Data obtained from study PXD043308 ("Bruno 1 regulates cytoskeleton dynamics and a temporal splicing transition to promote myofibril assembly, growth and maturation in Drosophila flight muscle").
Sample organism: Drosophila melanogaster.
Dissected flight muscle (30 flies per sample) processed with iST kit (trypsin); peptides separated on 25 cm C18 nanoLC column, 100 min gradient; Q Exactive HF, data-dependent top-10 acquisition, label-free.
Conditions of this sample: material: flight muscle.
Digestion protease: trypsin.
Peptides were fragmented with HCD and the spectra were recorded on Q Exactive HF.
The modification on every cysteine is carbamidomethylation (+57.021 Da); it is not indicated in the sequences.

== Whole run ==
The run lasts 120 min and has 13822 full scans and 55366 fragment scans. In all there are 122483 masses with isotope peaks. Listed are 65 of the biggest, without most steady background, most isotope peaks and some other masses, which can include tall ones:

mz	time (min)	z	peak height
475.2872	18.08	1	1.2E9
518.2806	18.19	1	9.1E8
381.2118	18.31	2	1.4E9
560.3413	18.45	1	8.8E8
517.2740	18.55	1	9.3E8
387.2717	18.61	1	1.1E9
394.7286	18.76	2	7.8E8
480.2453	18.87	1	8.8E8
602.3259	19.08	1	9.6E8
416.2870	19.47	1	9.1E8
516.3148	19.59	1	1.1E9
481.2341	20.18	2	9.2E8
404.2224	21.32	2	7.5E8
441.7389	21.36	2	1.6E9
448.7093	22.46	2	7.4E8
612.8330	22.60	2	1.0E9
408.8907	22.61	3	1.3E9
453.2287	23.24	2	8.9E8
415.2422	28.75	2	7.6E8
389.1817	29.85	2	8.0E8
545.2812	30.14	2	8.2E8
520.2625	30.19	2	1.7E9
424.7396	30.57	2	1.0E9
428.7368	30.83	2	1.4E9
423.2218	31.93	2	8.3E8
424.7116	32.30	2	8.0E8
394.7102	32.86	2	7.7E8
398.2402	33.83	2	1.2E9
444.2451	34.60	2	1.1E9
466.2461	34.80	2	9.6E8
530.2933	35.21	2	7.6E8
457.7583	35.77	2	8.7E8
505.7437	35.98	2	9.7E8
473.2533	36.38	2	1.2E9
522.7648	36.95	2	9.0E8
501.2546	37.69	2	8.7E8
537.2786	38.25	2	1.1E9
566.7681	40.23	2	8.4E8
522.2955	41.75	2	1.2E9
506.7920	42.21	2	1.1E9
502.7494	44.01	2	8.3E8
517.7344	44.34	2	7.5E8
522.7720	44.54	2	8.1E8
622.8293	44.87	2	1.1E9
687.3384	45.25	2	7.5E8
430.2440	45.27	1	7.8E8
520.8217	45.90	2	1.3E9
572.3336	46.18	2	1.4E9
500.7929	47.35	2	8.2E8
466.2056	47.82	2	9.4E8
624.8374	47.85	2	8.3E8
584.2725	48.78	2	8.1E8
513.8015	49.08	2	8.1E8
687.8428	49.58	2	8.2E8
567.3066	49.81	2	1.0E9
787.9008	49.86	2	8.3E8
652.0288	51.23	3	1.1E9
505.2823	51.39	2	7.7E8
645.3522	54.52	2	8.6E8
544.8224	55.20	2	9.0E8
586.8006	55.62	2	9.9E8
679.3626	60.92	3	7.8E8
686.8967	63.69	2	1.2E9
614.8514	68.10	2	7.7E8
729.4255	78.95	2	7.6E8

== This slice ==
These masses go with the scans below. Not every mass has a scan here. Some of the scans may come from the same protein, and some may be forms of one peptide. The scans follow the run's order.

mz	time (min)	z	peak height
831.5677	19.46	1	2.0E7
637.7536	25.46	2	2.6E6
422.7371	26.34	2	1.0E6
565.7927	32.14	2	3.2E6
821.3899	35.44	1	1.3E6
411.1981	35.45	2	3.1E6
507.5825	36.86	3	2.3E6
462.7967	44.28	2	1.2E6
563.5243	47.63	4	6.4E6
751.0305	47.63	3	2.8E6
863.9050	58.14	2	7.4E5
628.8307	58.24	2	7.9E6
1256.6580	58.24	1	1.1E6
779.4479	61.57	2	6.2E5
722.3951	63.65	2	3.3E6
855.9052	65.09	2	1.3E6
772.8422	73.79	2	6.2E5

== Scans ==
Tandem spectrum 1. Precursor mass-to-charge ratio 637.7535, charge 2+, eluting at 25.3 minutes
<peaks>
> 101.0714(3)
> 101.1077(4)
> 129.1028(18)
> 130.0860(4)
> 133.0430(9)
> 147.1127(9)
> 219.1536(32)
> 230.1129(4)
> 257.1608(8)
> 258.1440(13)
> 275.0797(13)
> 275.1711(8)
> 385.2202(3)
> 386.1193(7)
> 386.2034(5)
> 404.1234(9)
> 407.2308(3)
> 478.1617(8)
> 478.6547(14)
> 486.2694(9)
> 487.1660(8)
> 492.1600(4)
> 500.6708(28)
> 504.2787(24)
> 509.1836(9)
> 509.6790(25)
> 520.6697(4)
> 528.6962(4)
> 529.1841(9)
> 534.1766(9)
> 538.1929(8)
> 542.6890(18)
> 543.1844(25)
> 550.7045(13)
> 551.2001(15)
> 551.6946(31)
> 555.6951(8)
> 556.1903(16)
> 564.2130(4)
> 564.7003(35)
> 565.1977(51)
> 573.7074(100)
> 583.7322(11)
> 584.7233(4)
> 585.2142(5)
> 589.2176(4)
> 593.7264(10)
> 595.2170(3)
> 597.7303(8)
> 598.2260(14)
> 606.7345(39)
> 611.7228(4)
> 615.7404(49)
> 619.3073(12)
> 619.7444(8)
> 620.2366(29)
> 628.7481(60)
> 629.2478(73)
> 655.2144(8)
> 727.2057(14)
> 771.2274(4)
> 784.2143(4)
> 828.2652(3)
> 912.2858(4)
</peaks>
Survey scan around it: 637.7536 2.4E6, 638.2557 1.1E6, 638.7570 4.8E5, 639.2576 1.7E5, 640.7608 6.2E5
Peak assignments: none
Hits: no confident match

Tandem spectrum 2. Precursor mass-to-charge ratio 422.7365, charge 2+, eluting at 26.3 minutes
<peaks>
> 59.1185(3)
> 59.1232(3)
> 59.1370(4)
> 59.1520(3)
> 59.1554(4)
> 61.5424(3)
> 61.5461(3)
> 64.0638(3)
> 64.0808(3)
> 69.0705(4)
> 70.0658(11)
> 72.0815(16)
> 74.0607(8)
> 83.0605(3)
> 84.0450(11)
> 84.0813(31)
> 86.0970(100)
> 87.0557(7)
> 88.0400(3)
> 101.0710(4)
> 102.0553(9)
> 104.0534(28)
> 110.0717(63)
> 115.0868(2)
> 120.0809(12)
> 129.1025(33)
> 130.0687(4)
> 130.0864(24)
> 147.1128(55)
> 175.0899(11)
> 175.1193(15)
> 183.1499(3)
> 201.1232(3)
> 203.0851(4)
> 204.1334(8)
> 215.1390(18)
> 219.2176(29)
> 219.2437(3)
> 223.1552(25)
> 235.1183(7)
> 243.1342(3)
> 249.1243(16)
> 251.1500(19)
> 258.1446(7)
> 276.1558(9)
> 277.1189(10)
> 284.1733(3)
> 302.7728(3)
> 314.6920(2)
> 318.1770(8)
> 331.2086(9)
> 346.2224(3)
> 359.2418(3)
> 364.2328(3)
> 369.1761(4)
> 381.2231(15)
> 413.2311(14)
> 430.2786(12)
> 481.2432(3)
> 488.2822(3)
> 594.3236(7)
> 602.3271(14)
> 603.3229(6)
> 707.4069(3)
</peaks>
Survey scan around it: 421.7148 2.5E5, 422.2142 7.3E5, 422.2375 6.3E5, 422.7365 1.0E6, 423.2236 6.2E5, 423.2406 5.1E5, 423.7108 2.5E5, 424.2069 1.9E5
Peak assignments: imm K-NH3 (84.0813), imm L/I (86.0970), imm N (87.0557), imm H (110.0717), y1-H2O (129.1025), y1-NH3 (130.0864), y1 (147.1128), y2 (204.1334), a2 (223.1552), b2 (251.1500), y3 (318.1770), b3-H2O (346.2224), b3 (364.2328), y4 (481.2432), y5 (594.3236), y6 (707.4069)
Hits:
#1 HLLYNGK - confident, 99%
From: Decaprenyl diphosphate synthase subunit 2, isoform A (Pdss2, Q9VP87)

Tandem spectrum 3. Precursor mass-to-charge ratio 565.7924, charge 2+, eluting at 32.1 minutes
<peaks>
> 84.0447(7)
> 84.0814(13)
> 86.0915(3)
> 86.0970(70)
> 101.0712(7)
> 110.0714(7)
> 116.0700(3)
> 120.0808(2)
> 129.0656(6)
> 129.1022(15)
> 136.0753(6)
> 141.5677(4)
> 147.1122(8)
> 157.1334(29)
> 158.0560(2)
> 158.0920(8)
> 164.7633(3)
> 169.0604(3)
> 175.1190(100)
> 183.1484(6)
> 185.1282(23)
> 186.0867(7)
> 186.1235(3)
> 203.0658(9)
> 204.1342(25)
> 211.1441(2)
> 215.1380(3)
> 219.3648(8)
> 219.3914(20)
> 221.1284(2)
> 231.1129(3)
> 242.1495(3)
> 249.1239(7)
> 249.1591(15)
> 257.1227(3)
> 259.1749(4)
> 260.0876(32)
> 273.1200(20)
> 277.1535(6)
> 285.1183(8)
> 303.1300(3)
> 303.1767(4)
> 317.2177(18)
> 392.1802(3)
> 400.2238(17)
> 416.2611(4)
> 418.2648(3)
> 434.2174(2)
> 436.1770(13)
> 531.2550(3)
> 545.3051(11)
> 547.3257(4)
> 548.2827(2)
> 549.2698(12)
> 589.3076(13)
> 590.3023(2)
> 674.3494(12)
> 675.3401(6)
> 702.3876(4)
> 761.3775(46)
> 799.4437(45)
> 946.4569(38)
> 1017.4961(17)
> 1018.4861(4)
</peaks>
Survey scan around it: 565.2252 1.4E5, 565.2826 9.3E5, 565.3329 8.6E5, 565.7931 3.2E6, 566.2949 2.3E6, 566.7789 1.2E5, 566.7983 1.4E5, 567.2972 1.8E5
Peak assignments: imm E-H2O (84.0447), imm L/I (86.0970), imm Q (101.0712), AG internal (129.0656), a2 (157.1334), y1-NH3 (158.0920), y1 (175.1190), b2 (185.1282), GQ internal (186.0867), b3 (242.1495), AGQ internal (257.1227), GQS internal (273.1200), y2 (303.1767), y3 (416.2611), y4 (545.3051), y5 (674.3494), y6 (761.3775), y8 (946.4569), y9 (1017.4961)
Hits:
#1 LAGQSEELQR - confident, 99%
From: Decaprenyl diphosphate synthase subunit 2, isoform A (Pdss2, Q9VP87)

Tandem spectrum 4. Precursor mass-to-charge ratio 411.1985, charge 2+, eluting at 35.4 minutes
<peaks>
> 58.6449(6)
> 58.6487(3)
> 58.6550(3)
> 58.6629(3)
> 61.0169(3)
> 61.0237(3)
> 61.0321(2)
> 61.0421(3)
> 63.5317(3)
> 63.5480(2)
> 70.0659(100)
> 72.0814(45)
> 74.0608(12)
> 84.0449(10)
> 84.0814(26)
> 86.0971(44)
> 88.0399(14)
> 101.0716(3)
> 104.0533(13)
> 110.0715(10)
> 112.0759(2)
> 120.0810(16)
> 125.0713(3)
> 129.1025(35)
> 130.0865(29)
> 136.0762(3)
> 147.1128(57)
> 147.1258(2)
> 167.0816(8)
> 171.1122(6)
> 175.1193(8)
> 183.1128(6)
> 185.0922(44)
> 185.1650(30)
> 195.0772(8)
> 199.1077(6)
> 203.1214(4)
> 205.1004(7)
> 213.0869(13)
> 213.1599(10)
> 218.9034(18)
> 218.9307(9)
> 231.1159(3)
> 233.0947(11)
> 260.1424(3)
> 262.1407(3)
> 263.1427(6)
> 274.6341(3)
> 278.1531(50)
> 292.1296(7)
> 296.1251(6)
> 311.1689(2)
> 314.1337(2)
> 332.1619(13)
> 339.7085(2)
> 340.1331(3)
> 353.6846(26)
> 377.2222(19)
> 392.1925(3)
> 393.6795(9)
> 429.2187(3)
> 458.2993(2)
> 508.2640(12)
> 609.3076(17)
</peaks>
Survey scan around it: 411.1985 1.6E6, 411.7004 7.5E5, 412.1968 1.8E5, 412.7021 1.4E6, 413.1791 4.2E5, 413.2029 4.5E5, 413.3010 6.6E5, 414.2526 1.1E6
Peak assignments: imm P (70.0659), imm V (72.0814), imm T (74.0608), imm K-NH3 (84.0814), a1 (88.0399), imm M (104.0533), y1-H2O (129.1025), y1-NH3 (130.0865), y1 (147.1128), PT-CO internal (171.1122), a2 (185.0922), b2-H2O (195.0772), PT internal (199.1077), MV-CO internal (203.1214), TM-CO internal (205.1004), b2 (213.0869), MV internal (231.1159), TM internal (233.0947), y2-H2O (260.1424), y2 (278.1531), b3-H2O (296.1251), b3 (314.1337), TMV internal (332.1619), y6++ (353.6846), y3 (377.2222), PTMV internal (429.2187), y4 (508.2640), y5 (609.3076)
Hits:
#1 DPTMVMK - confident, 99%
From: Large ribosomal subunit protein uL13m (mRpL13, Q9VJ38)

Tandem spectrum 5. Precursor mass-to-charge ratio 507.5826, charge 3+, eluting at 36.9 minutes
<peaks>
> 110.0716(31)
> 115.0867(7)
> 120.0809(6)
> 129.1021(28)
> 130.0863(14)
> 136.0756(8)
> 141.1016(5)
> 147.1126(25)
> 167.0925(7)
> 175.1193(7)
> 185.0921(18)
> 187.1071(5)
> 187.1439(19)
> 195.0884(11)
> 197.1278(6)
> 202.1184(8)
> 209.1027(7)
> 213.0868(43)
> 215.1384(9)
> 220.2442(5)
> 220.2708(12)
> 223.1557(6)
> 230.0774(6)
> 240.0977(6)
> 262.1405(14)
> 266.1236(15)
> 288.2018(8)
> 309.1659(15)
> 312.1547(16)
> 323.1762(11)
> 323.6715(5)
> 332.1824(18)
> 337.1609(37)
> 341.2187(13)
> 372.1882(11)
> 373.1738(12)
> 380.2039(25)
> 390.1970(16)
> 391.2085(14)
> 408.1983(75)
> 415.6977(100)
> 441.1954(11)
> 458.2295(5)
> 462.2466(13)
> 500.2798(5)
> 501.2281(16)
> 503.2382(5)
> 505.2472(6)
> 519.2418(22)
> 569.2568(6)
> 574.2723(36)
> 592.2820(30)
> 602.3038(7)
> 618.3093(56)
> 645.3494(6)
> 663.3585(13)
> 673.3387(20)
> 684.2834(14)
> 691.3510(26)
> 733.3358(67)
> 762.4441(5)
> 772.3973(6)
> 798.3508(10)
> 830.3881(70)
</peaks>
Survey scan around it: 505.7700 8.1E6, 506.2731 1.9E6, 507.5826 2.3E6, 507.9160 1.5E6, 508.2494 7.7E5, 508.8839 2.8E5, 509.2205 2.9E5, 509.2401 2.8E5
Peak assignments: imm H (110.0716), a2 (115.0867), y1-H2O (129.1021), y1-NH3 (130.0863), y1 (147.1126), GH-CO internal (167.0925), PS internal (185.0921), SV internal (187.1071), GH internal (195.0884), VP internal (197.1278), HA internal (209.1027), PD internal (213.0868), y2 (262.1405), AGH internal (266.1236), a4 (309.1659), VPD internal (312.1547), b4 (337.1609), y3-H2O (372.1882), y3-NH3 (373.1738), a5 (380.2039), y3 (390.1970), b5 (408.1983), y7++ (415.6977), PDVE internal (441.1954), y4-H2O (501.2281), b6 (505.2472), y4 (519.2418), PDVEQ internal (569.2568), b7-H2O (574.2723), b7 (592.2820), y5 (618.3093), a8 (663.3585), b8-H2O (673.3387), PDVEQD internal (684.2834), b8 (691.3510), y6 (733.3358), y7 (830.3881)
Hits:
#1 AAGHAPSVPDVEQDK - confident, 99%
From: Decaprenyl diphosphate synthase subunit 2, isoform A (Pdss2, Q9VP87)

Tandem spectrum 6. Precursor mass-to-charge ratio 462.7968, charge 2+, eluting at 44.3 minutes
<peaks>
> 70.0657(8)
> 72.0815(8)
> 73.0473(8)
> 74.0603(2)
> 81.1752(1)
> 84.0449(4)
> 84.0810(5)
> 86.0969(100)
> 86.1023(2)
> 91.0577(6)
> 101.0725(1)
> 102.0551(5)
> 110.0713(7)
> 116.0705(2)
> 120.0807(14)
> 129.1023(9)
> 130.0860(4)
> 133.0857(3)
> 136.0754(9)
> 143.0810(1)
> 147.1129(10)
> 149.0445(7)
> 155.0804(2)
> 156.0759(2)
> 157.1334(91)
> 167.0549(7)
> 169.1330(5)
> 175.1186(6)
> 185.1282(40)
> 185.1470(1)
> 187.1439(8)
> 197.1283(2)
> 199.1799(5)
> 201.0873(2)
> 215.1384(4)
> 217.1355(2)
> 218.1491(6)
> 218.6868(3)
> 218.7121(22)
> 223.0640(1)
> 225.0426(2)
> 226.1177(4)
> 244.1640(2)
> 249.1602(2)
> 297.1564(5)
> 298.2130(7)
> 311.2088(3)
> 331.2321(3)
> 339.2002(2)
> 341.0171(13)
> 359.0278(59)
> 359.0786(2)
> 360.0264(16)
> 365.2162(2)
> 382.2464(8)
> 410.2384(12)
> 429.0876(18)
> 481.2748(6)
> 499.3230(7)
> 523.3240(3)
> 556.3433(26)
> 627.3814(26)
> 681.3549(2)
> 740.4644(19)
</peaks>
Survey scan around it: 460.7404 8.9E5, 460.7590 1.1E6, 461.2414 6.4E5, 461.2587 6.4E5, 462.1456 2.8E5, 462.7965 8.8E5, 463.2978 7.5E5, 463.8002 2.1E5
Peak assignments: imm P (70.0657), imm K-NH3 (84.0810), imm L/I (86.0969), y1-H2O (129.1023), y1-NH3 (130.0860), y1 (147.1129), GP internal (155.0804), a2 (157.1334), b2 (185.1282), y2 (218.1491), AGP internal (226.1177), AGPA internal (297.1564), b3 (298.2130), y3 (331.2321), LAGP internal (339.2002), y5 (499.3230), b6 (523.3240), y6 (556.3433), y7 (627.3814), y8 (740.4644)
Hits:
#1 AILAGPALAK - confident, 99%
From: Decaprenyl diphosphate synthase subunit 2, isoform A (Pdss2, Q9VP87)

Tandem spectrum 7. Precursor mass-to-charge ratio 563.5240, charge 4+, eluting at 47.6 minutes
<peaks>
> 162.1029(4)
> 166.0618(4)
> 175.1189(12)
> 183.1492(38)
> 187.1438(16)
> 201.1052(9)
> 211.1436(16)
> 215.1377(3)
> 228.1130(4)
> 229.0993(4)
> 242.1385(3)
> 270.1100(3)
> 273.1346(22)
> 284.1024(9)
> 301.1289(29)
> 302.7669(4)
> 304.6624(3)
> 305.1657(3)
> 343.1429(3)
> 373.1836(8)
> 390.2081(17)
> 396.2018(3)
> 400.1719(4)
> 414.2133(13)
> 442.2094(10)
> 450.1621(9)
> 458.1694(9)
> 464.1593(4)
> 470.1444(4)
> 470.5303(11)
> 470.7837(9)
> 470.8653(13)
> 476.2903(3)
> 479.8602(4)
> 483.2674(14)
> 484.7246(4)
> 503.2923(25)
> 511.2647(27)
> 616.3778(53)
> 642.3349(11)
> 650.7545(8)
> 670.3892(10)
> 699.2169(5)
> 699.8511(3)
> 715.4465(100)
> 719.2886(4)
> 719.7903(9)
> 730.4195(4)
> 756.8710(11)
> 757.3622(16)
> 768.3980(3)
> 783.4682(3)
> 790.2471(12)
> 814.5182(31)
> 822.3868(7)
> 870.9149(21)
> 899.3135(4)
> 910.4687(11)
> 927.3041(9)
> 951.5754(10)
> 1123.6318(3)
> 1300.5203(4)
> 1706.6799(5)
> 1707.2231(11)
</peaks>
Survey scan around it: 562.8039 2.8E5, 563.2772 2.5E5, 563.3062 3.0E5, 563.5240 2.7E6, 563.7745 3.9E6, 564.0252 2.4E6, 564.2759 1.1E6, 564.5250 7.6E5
Peak assignments: y1 (175.1189), a2 (183.1492), PM-CO internal (201.1052), b2 (211.1436), PM internal (229.0993), YH-CO internal (273.1346), YH internal (301.1289), b5++ (304.6624), PMN internal (343.1429), y3-NH3 (373.1836), y3 (390.2081), IYH internal (414.2133), PMND internal (458.1694), CGDH internal (470.1444), y8++ (476.2903), b12+++ (479.8602), b8++ (484.7246), y4 (503.2923), b4 (511.2647), y5 (616.3778), y11++ (642.3349), b11++ (650.7545), y12++ (699.8511), y6 (715.4465), b12++ (719.2886), y13++ (756.8710), y7 (814.5182), y14++ (822.3868), y15++ (870.9149), y8 (951.5754), y10 (1123.6318), b11 (1300.5203)
Hits:
#1 PIYHPMNDCGDHVVLINTR - confident, 99%
From: Large ribosomal subunit protein uL13m (mRpL13, Q9VJ38)

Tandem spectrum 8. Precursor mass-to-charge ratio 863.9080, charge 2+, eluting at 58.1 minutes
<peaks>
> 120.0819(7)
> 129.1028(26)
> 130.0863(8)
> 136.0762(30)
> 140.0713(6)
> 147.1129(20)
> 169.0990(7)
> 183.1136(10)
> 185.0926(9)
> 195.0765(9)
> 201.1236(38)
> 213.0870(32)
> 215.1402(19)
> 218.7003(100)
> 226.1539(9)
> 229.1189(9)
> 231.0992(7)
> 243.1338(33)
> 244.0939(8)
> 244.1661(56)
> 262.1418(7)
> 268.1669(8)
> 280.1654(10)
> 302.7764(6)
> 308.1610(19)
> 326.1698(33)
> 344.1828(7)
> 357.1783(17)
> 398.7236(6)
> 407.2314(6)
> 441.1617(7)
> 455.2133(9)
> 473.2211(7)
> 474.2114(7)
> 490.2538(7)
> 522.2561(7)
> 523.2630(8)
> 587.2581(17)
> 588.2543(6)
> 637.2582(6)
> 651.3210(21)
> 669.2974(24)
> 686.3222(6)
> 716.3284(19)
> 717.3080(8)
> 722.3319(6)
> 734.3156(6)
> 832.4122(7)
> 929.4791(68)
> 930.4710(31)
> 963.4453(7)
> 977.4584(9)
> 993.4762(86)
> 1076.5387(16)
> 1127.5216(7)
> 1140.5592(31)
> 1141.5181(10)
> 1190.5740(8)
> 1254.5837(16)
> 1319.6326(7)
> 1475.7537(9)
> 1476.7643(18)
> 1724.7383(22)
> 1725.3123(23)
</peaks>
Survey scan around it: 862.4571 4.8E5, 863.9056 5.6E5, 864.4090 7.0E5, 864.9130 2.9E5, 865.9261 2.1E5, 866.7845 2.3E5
Peak assignments: imm F (120.0819), y1-H2O (129.1028), y1-NH3 (130.0863), imm Y (136.0762), y1 (147.1129), b2-H2O (213.0870), y2-H2O (226.1539), b2 (231.0992), y2 (244.1661), b3-H2O (326.1698), b3 (344.1828), LEN internal (357.1783), y3 (407.2314), b4-H2O (455.2133), b4 (473.2211), y4 (522.2561), b5 (587.2581), y5 (669.2974), b6-H2O (716.3284), b6-NH3 (717.3080), y8-CH4SO (929.4791), y8 (993.4762), y9-CH4SO (1076.5387), y9 (1140.5592), y10 (1254.5837), y11-CH4SO (1319.6326)
Hits:
#1 ETLENFPNIM(ox)DYPK - confident, 99%
From: Large ribosomal subunit protein uL13m (mRpL13, Q9VJ38)

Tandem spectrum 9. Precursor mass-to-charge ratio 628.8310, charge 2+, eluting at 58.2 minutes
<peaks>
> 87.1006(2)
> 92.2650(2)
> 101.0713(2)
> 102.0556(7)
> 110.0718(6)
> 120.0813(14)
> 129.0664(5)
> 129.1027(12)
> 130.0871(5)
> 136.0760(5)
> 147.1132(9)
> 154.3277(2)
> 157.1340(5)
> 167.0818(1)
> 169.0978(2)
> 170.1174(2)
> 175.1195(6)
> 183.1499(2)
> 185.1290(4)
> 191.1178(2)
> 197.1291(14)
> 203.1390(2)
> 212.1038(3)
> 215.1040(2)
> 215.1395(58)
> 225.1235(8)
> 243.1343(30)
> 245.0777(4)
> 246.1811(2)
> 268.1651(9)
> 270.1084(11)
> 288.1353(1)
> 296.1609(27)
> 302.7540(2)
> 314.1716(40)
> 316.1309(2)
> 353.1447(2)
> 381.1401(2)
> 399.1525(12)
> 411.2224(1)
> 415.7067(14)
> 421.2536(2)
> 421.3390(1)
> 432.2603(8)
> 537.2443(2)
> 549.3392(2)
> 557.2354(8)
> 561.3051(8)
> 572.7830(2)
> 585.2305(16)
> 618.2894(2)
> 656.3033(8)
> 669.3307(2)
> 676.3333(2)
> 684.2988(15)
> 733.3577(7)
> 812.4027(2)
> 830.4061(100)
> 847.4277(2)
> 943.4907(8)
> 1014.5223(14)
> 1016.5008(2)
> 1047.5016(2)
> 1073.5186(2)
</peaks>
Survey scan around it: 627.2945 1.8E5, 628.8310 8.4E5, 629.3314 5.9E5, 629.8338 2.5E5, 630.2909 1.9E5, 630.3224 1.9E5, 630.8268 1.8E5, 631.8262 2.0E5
Peak assignments: a1 (102.0556), y1-H2O (129.1027), y1-NH3 (130.0871), y1 (147.1132), IA-CO internal (157.1340), IA internal (185.1290), a2 (215.1395), b2-H2O (225.1235), b2 (243.1343), DE internal (245.0777), y2 (246.1811), LPG internal (268.1651), PGD internal (270.1084), EW-CO internal (288.1353), b3-H2O (296.1609), b3 (314.1716), EW internal (316.1309), PGDE internal (399.1525), y7++ (415.7067), y3 (432.2603), y4 (561.3051), PGDEW internal (585.2305), y5 (676.3333), PGDEWV internal (684.2988), y6 (733.3577), y7-H2O (812.4027), y7 (830.4061), y8 (943.4907), y9 (1014.5223)
Hits:
#1 EIALPGDEWVK - confident, 99%
From: Large ribosomal subunit protein uL13m (mRpL13, Q9VJ38)

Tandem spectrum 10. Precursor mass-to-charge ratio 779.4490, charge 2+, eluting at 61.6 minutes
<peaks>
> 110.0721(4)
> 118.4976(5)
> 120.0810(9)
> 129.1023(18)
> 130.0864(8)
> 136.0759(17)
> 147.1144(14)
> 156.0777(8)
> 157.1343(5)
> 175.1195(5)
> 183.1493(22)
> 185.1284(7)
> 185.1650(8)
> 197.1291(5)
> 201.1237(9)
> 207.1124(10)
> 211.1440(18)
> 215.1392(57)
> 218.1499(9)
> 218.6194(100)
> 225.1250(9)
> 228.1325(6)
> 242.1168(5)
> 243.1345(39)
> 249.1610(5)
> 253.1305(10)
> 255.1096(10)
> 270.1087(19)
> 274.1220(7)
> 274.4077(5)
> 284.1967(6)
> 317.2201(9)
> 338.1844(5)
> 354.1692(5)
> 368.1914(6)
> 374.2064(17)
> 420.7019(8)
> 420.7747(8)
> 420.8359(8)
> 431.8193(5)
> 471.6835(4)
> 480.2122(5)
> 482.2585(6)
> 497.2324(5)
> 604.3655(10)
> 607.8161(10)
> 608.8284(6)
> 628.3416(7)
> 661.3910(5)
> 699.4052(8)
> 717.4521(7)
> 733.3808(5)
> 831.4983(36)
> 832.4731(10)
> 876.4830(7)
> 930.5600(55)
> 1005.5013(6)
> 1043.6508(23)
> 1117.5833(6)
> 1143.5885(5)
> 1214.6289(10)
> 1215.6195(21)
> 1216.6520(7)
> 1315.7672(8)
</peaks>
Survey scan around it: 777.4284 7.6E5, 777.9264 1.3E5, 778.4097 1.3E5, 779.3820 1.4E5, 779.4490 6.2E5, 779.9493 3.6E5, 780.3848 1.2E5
Peak assignments: y1-H2O (129.1023), y1-NH3 (130.0864), y1 (147.1144), y2-NH3 (201.1237), a2 (215.1392), y2 (218.1499), b2-H2O (225.1250), b2 (243.1345), IVA internal (284.1967), y3 (317.2201), b5-H2O (497.2324), y6 (604.3655), b6 (628.3416), y7 (717.4521), y8 (831.4983), y9 (930.5600), y10 (1043.6508), y13 (1315.7672)
Hits:
#1 LENGTIVNLSSIVAK - confident, 99%
From: CG3603-PA (CG3603, B4F631)

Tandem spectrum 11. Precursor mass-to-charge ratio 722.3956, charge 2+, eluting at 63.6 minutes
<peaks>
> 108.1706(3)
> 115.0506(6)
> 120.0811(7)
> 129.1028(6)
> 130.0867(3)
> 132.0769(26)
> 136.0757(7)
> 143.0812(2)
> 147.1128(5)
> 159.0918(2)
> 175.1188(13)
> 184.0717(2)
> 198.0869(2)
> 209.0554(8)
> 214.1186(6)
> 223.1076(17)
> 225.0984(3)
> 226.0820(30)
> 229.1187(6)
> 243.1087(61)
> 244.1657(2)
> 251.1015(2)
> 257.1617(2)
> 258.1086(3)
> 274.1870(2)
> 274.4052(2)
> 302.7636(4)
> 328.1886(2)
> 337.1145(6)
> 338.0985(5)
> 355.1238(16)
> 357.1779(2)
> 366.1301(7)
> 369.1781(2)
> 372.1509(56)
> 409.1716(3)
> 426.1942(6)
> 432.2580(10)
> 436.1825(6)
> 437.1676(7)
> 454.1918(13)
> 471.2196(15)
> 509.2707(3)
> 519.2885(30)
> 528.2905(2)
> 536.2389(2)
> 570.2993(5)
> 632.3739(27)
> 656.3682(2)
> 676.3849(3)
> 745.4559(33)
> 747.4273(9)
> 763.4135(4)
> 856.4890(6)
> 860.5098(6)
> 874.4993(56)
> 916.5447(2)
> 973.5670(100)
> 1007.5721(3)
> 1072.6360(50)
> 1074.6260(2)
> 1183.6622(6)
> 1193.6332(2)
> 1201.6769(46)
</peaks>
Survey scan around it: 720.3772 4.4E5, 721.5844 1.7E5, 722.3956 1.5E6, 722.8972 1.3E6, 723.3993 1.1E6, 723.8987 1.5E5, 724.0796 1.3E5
Peak assignments: y1 (175.1188), b2-H2O (225.0984), b2-NH3 (226.0820), EV internal (229.1187), b2 (243.1087), y2-NH3 (257.1617), QE internal (258.1086), y2 (274.1870), EVV internal (328.1886), b3-NH3 (355.1238), QEV internal (357.1779), b3 (372.1509), y4 (432.2580), b4-NH3 (454.1918), b4 (471.2196), y5 (519.2885), y6 (632.3739), y12-H2O++ (656.3682), y7 (745.4559), y8-H2O (856.4890), y8 (874.4993), y9 (973.5670), y10 (1072.6360), y11-H2O (1183.6622), y11 (1201.6769)
Hits:
#1 NQEVVELISSAVR - confident, 99%
From: Decaprenyl diphosphate synthase subunit 2, isoform A (Pdss2, Q9VP87)
Further peaks fit a co-eluting peptide: SYDAFLASESLIK, charge 2, m/z 722.37; its peaks: y1 (147.1128), b2 (251.1015), b3 (366.1301), b4 (437.1676), y6 (676.3849), y7 (747.4273), y8 (860.5098), y9 (1007.5721), y11 (1193.6332)

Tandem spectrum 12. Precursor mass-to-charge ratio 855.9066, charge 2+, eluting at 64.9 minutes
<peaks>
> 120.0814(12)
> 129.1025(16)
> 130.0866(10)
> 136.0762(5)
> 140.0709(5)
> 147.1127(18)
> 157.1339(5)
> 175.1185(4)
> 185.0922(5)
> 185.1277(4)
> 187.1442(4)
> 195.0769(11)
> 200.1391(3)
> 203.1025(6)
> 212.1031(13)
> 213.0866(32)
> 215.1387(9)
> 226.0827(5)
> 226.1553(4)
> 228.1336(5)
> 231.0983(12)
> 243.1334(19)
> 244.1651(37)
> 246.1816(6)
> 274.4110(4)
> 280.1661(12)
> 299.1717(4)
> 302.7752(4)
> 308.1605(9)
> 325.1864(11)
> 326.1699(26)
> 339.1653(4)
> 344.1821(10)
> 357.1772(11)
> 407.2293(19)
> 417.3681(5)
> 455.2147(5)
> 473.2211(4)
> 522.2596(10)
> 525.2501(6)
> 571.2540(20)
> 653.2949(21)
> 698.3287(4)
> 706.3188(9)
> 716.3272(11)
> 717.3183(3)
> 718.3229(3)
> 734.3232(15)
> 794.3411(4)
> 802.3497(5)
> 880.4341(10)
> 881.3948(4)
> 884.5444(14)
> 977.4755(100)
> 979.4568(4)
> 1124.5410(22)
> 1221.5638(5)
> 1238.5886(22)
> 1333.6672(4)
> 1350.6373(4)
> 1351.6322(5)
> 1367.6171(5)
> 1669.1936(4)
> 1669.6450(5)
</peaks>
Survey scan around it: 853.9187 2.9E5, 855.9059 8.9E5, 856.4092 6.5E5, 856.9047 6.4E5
Against scan 8, this peptide measures about 16.00 Da lighter. The peaks in common include scan 8's b2, b3, b4, y1, y2, y3 and y4. Shifted by that mass: that scan's y5 to 653.2949, y8 to 977.4755, y9 to 1124.5410, y10 to 1238.5886.
Peak assignments: imm F (120.0814), y1-H2O (129.1025), y1-NH3 (130.0866), imm Y (136.0762), y1 (147.1127), TL-CO internal (187.1442), NI-CO internal (200.1391), a2 (203.1025), PN internal (212.1031), b2-H2O (213.0866), TL internal (215.1387), y2-H2O (226.1553), NI internal (228.1336), b2 (231.0983), LE internal (243.1334), y2 (244.1651), PNI internal (325.1864), b3-H2O (326.1699), LEN-H2O internal (339.1653), b3 (344.1821), LEN internal (357.1772), y3 (407.2293), b4-H2O (455.2147), b4 (473.2211), y4 (522.2596), PNIMD internal (571.2540), y5 (653.2949), b6-H2O (716.3272), b6-NH3 (717.3183), y7 (880.4341), y8 (977.4755), y9 (1124.5410), y10-NH3 (1221.5638), y10 (1238.5886), y11 (1367.6171)
Hits:
#1 ETLENFPNIMDYPK - confident, 99%
From: Large ribosomal subunit protein uL13m (mRpL13, Q9VJ38)

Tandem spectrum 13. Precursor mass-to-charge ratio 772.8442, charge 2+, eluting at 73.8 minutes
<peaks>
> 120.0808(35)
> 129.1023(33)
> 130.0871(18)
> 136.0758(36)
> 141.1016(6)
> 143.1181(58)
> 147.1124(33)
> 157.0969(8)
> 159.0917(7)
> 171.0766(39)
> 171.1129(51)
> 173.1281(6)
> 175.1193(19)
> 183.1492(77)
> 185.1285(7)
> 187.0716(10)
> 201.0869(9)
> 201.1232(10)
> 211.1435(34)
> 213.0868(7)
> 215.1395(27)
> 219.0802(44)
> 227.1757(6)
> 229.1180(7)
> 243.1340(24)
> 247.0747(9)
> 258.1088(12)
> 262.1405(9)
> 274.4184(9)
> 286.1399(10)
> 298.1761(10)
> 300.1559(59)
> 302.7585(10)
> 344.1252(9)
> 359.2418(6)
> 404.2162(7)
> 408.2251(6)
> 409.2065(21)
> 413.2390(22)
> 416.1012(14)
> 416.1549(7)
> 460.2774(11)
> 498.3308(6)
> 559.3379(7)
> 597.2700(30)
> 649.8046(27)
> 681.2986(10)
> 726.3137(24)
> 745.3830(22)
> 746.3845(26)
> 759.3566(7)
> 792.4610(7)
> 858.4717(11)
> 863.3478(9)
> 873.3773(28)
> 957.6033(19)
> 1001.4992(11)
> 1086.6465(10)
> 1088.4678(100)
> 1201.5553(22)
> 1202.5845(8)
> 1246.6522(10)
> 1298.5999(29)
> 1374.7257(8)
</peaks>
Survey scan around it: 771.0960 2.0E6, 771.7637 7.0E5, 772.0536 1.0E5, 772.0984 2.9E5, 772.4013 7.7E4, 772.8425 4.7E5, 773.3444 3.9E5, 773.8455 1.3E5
Peak assignments: imm F (120.0808), y1-H2O (129.1023), y1-NH3 (130.0871), y1 (147.1124), a2 (219.0802), b2 (247.0747), y2 (262.1405), PLS internal (298.1761), b3 (344.1252), y3 (409.2065), y5 (597.2700), y11++ (649.8046), y6 (726.3137), y7 (873.3773), y9 (1088.4678), y10 (1201.5553), y11 (1298.5999)
Hits:
#1 DMPLSQFEGMFDK - confident, 99%
From: Bifunctional purine biosynthesis protein ATIC (BEST:GH11240, Q9VC18)

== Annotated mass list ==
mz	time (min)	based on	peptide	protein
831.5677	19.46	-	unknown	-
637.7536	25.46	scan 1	unknown	-
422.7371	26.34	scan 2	HLLYNGK	Pdss2
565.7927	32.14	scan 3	LAGQSEELQR	Pdss2
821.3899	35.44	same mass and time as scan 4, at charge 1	DPTMVMK	mRpL13
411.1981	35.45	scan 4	DPTMVMK	mRpL13
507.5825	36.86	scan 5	AAGHAPSVPDVEQDK	Pdss2
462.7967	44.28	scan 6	AILAGPALAK	Pdss2
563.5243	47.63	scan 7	PIYHPMNDCGDHVVLINTR	mRpL13
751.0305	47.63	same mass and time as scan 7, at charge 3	PIYHPMNDCGDHVVLINTR	mRpL13
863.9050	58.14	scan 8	ETLENFPNIM(ox)DYPK	mRpL13
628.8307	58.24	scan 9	EIALPGDEWVK	mRpL13
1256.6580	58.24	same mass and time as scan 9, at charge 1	EIALPGDEWVK	mRpL13
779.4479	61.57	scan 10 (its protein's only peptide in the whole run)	LENGTIVNLSSIVAK	CG3603-PA (B4F631) (rests on one peptide)
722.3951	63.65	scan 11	NQEVVELISSAVR	Pdss2
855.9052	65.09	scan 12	ETLENFPNIMDYPK	mRpL13
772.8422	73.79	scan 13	DMPLSQFEGMFDK	Bifunctional purine biosynthesis protein ATIC (Q9VC18)

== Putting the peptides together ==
- Scans 2, 3, 5, 6 and 11: 5 peptides of Decaprenyl diphosphate synthase subunit 2, isoform A (Pdss2, Q9VP87). These scans cover residues 118-124, 140-154, 228-240, 320-329 and 401-410 of its 448 residues.
- Scans 4, 7, 8, 9 and 12: 4 peptides of Large ribosomal subunit protein uL13m (mRpL13, Q9VJ38). These scans cover residues 44-73, 98-104 and 160-173 of its 178 residues.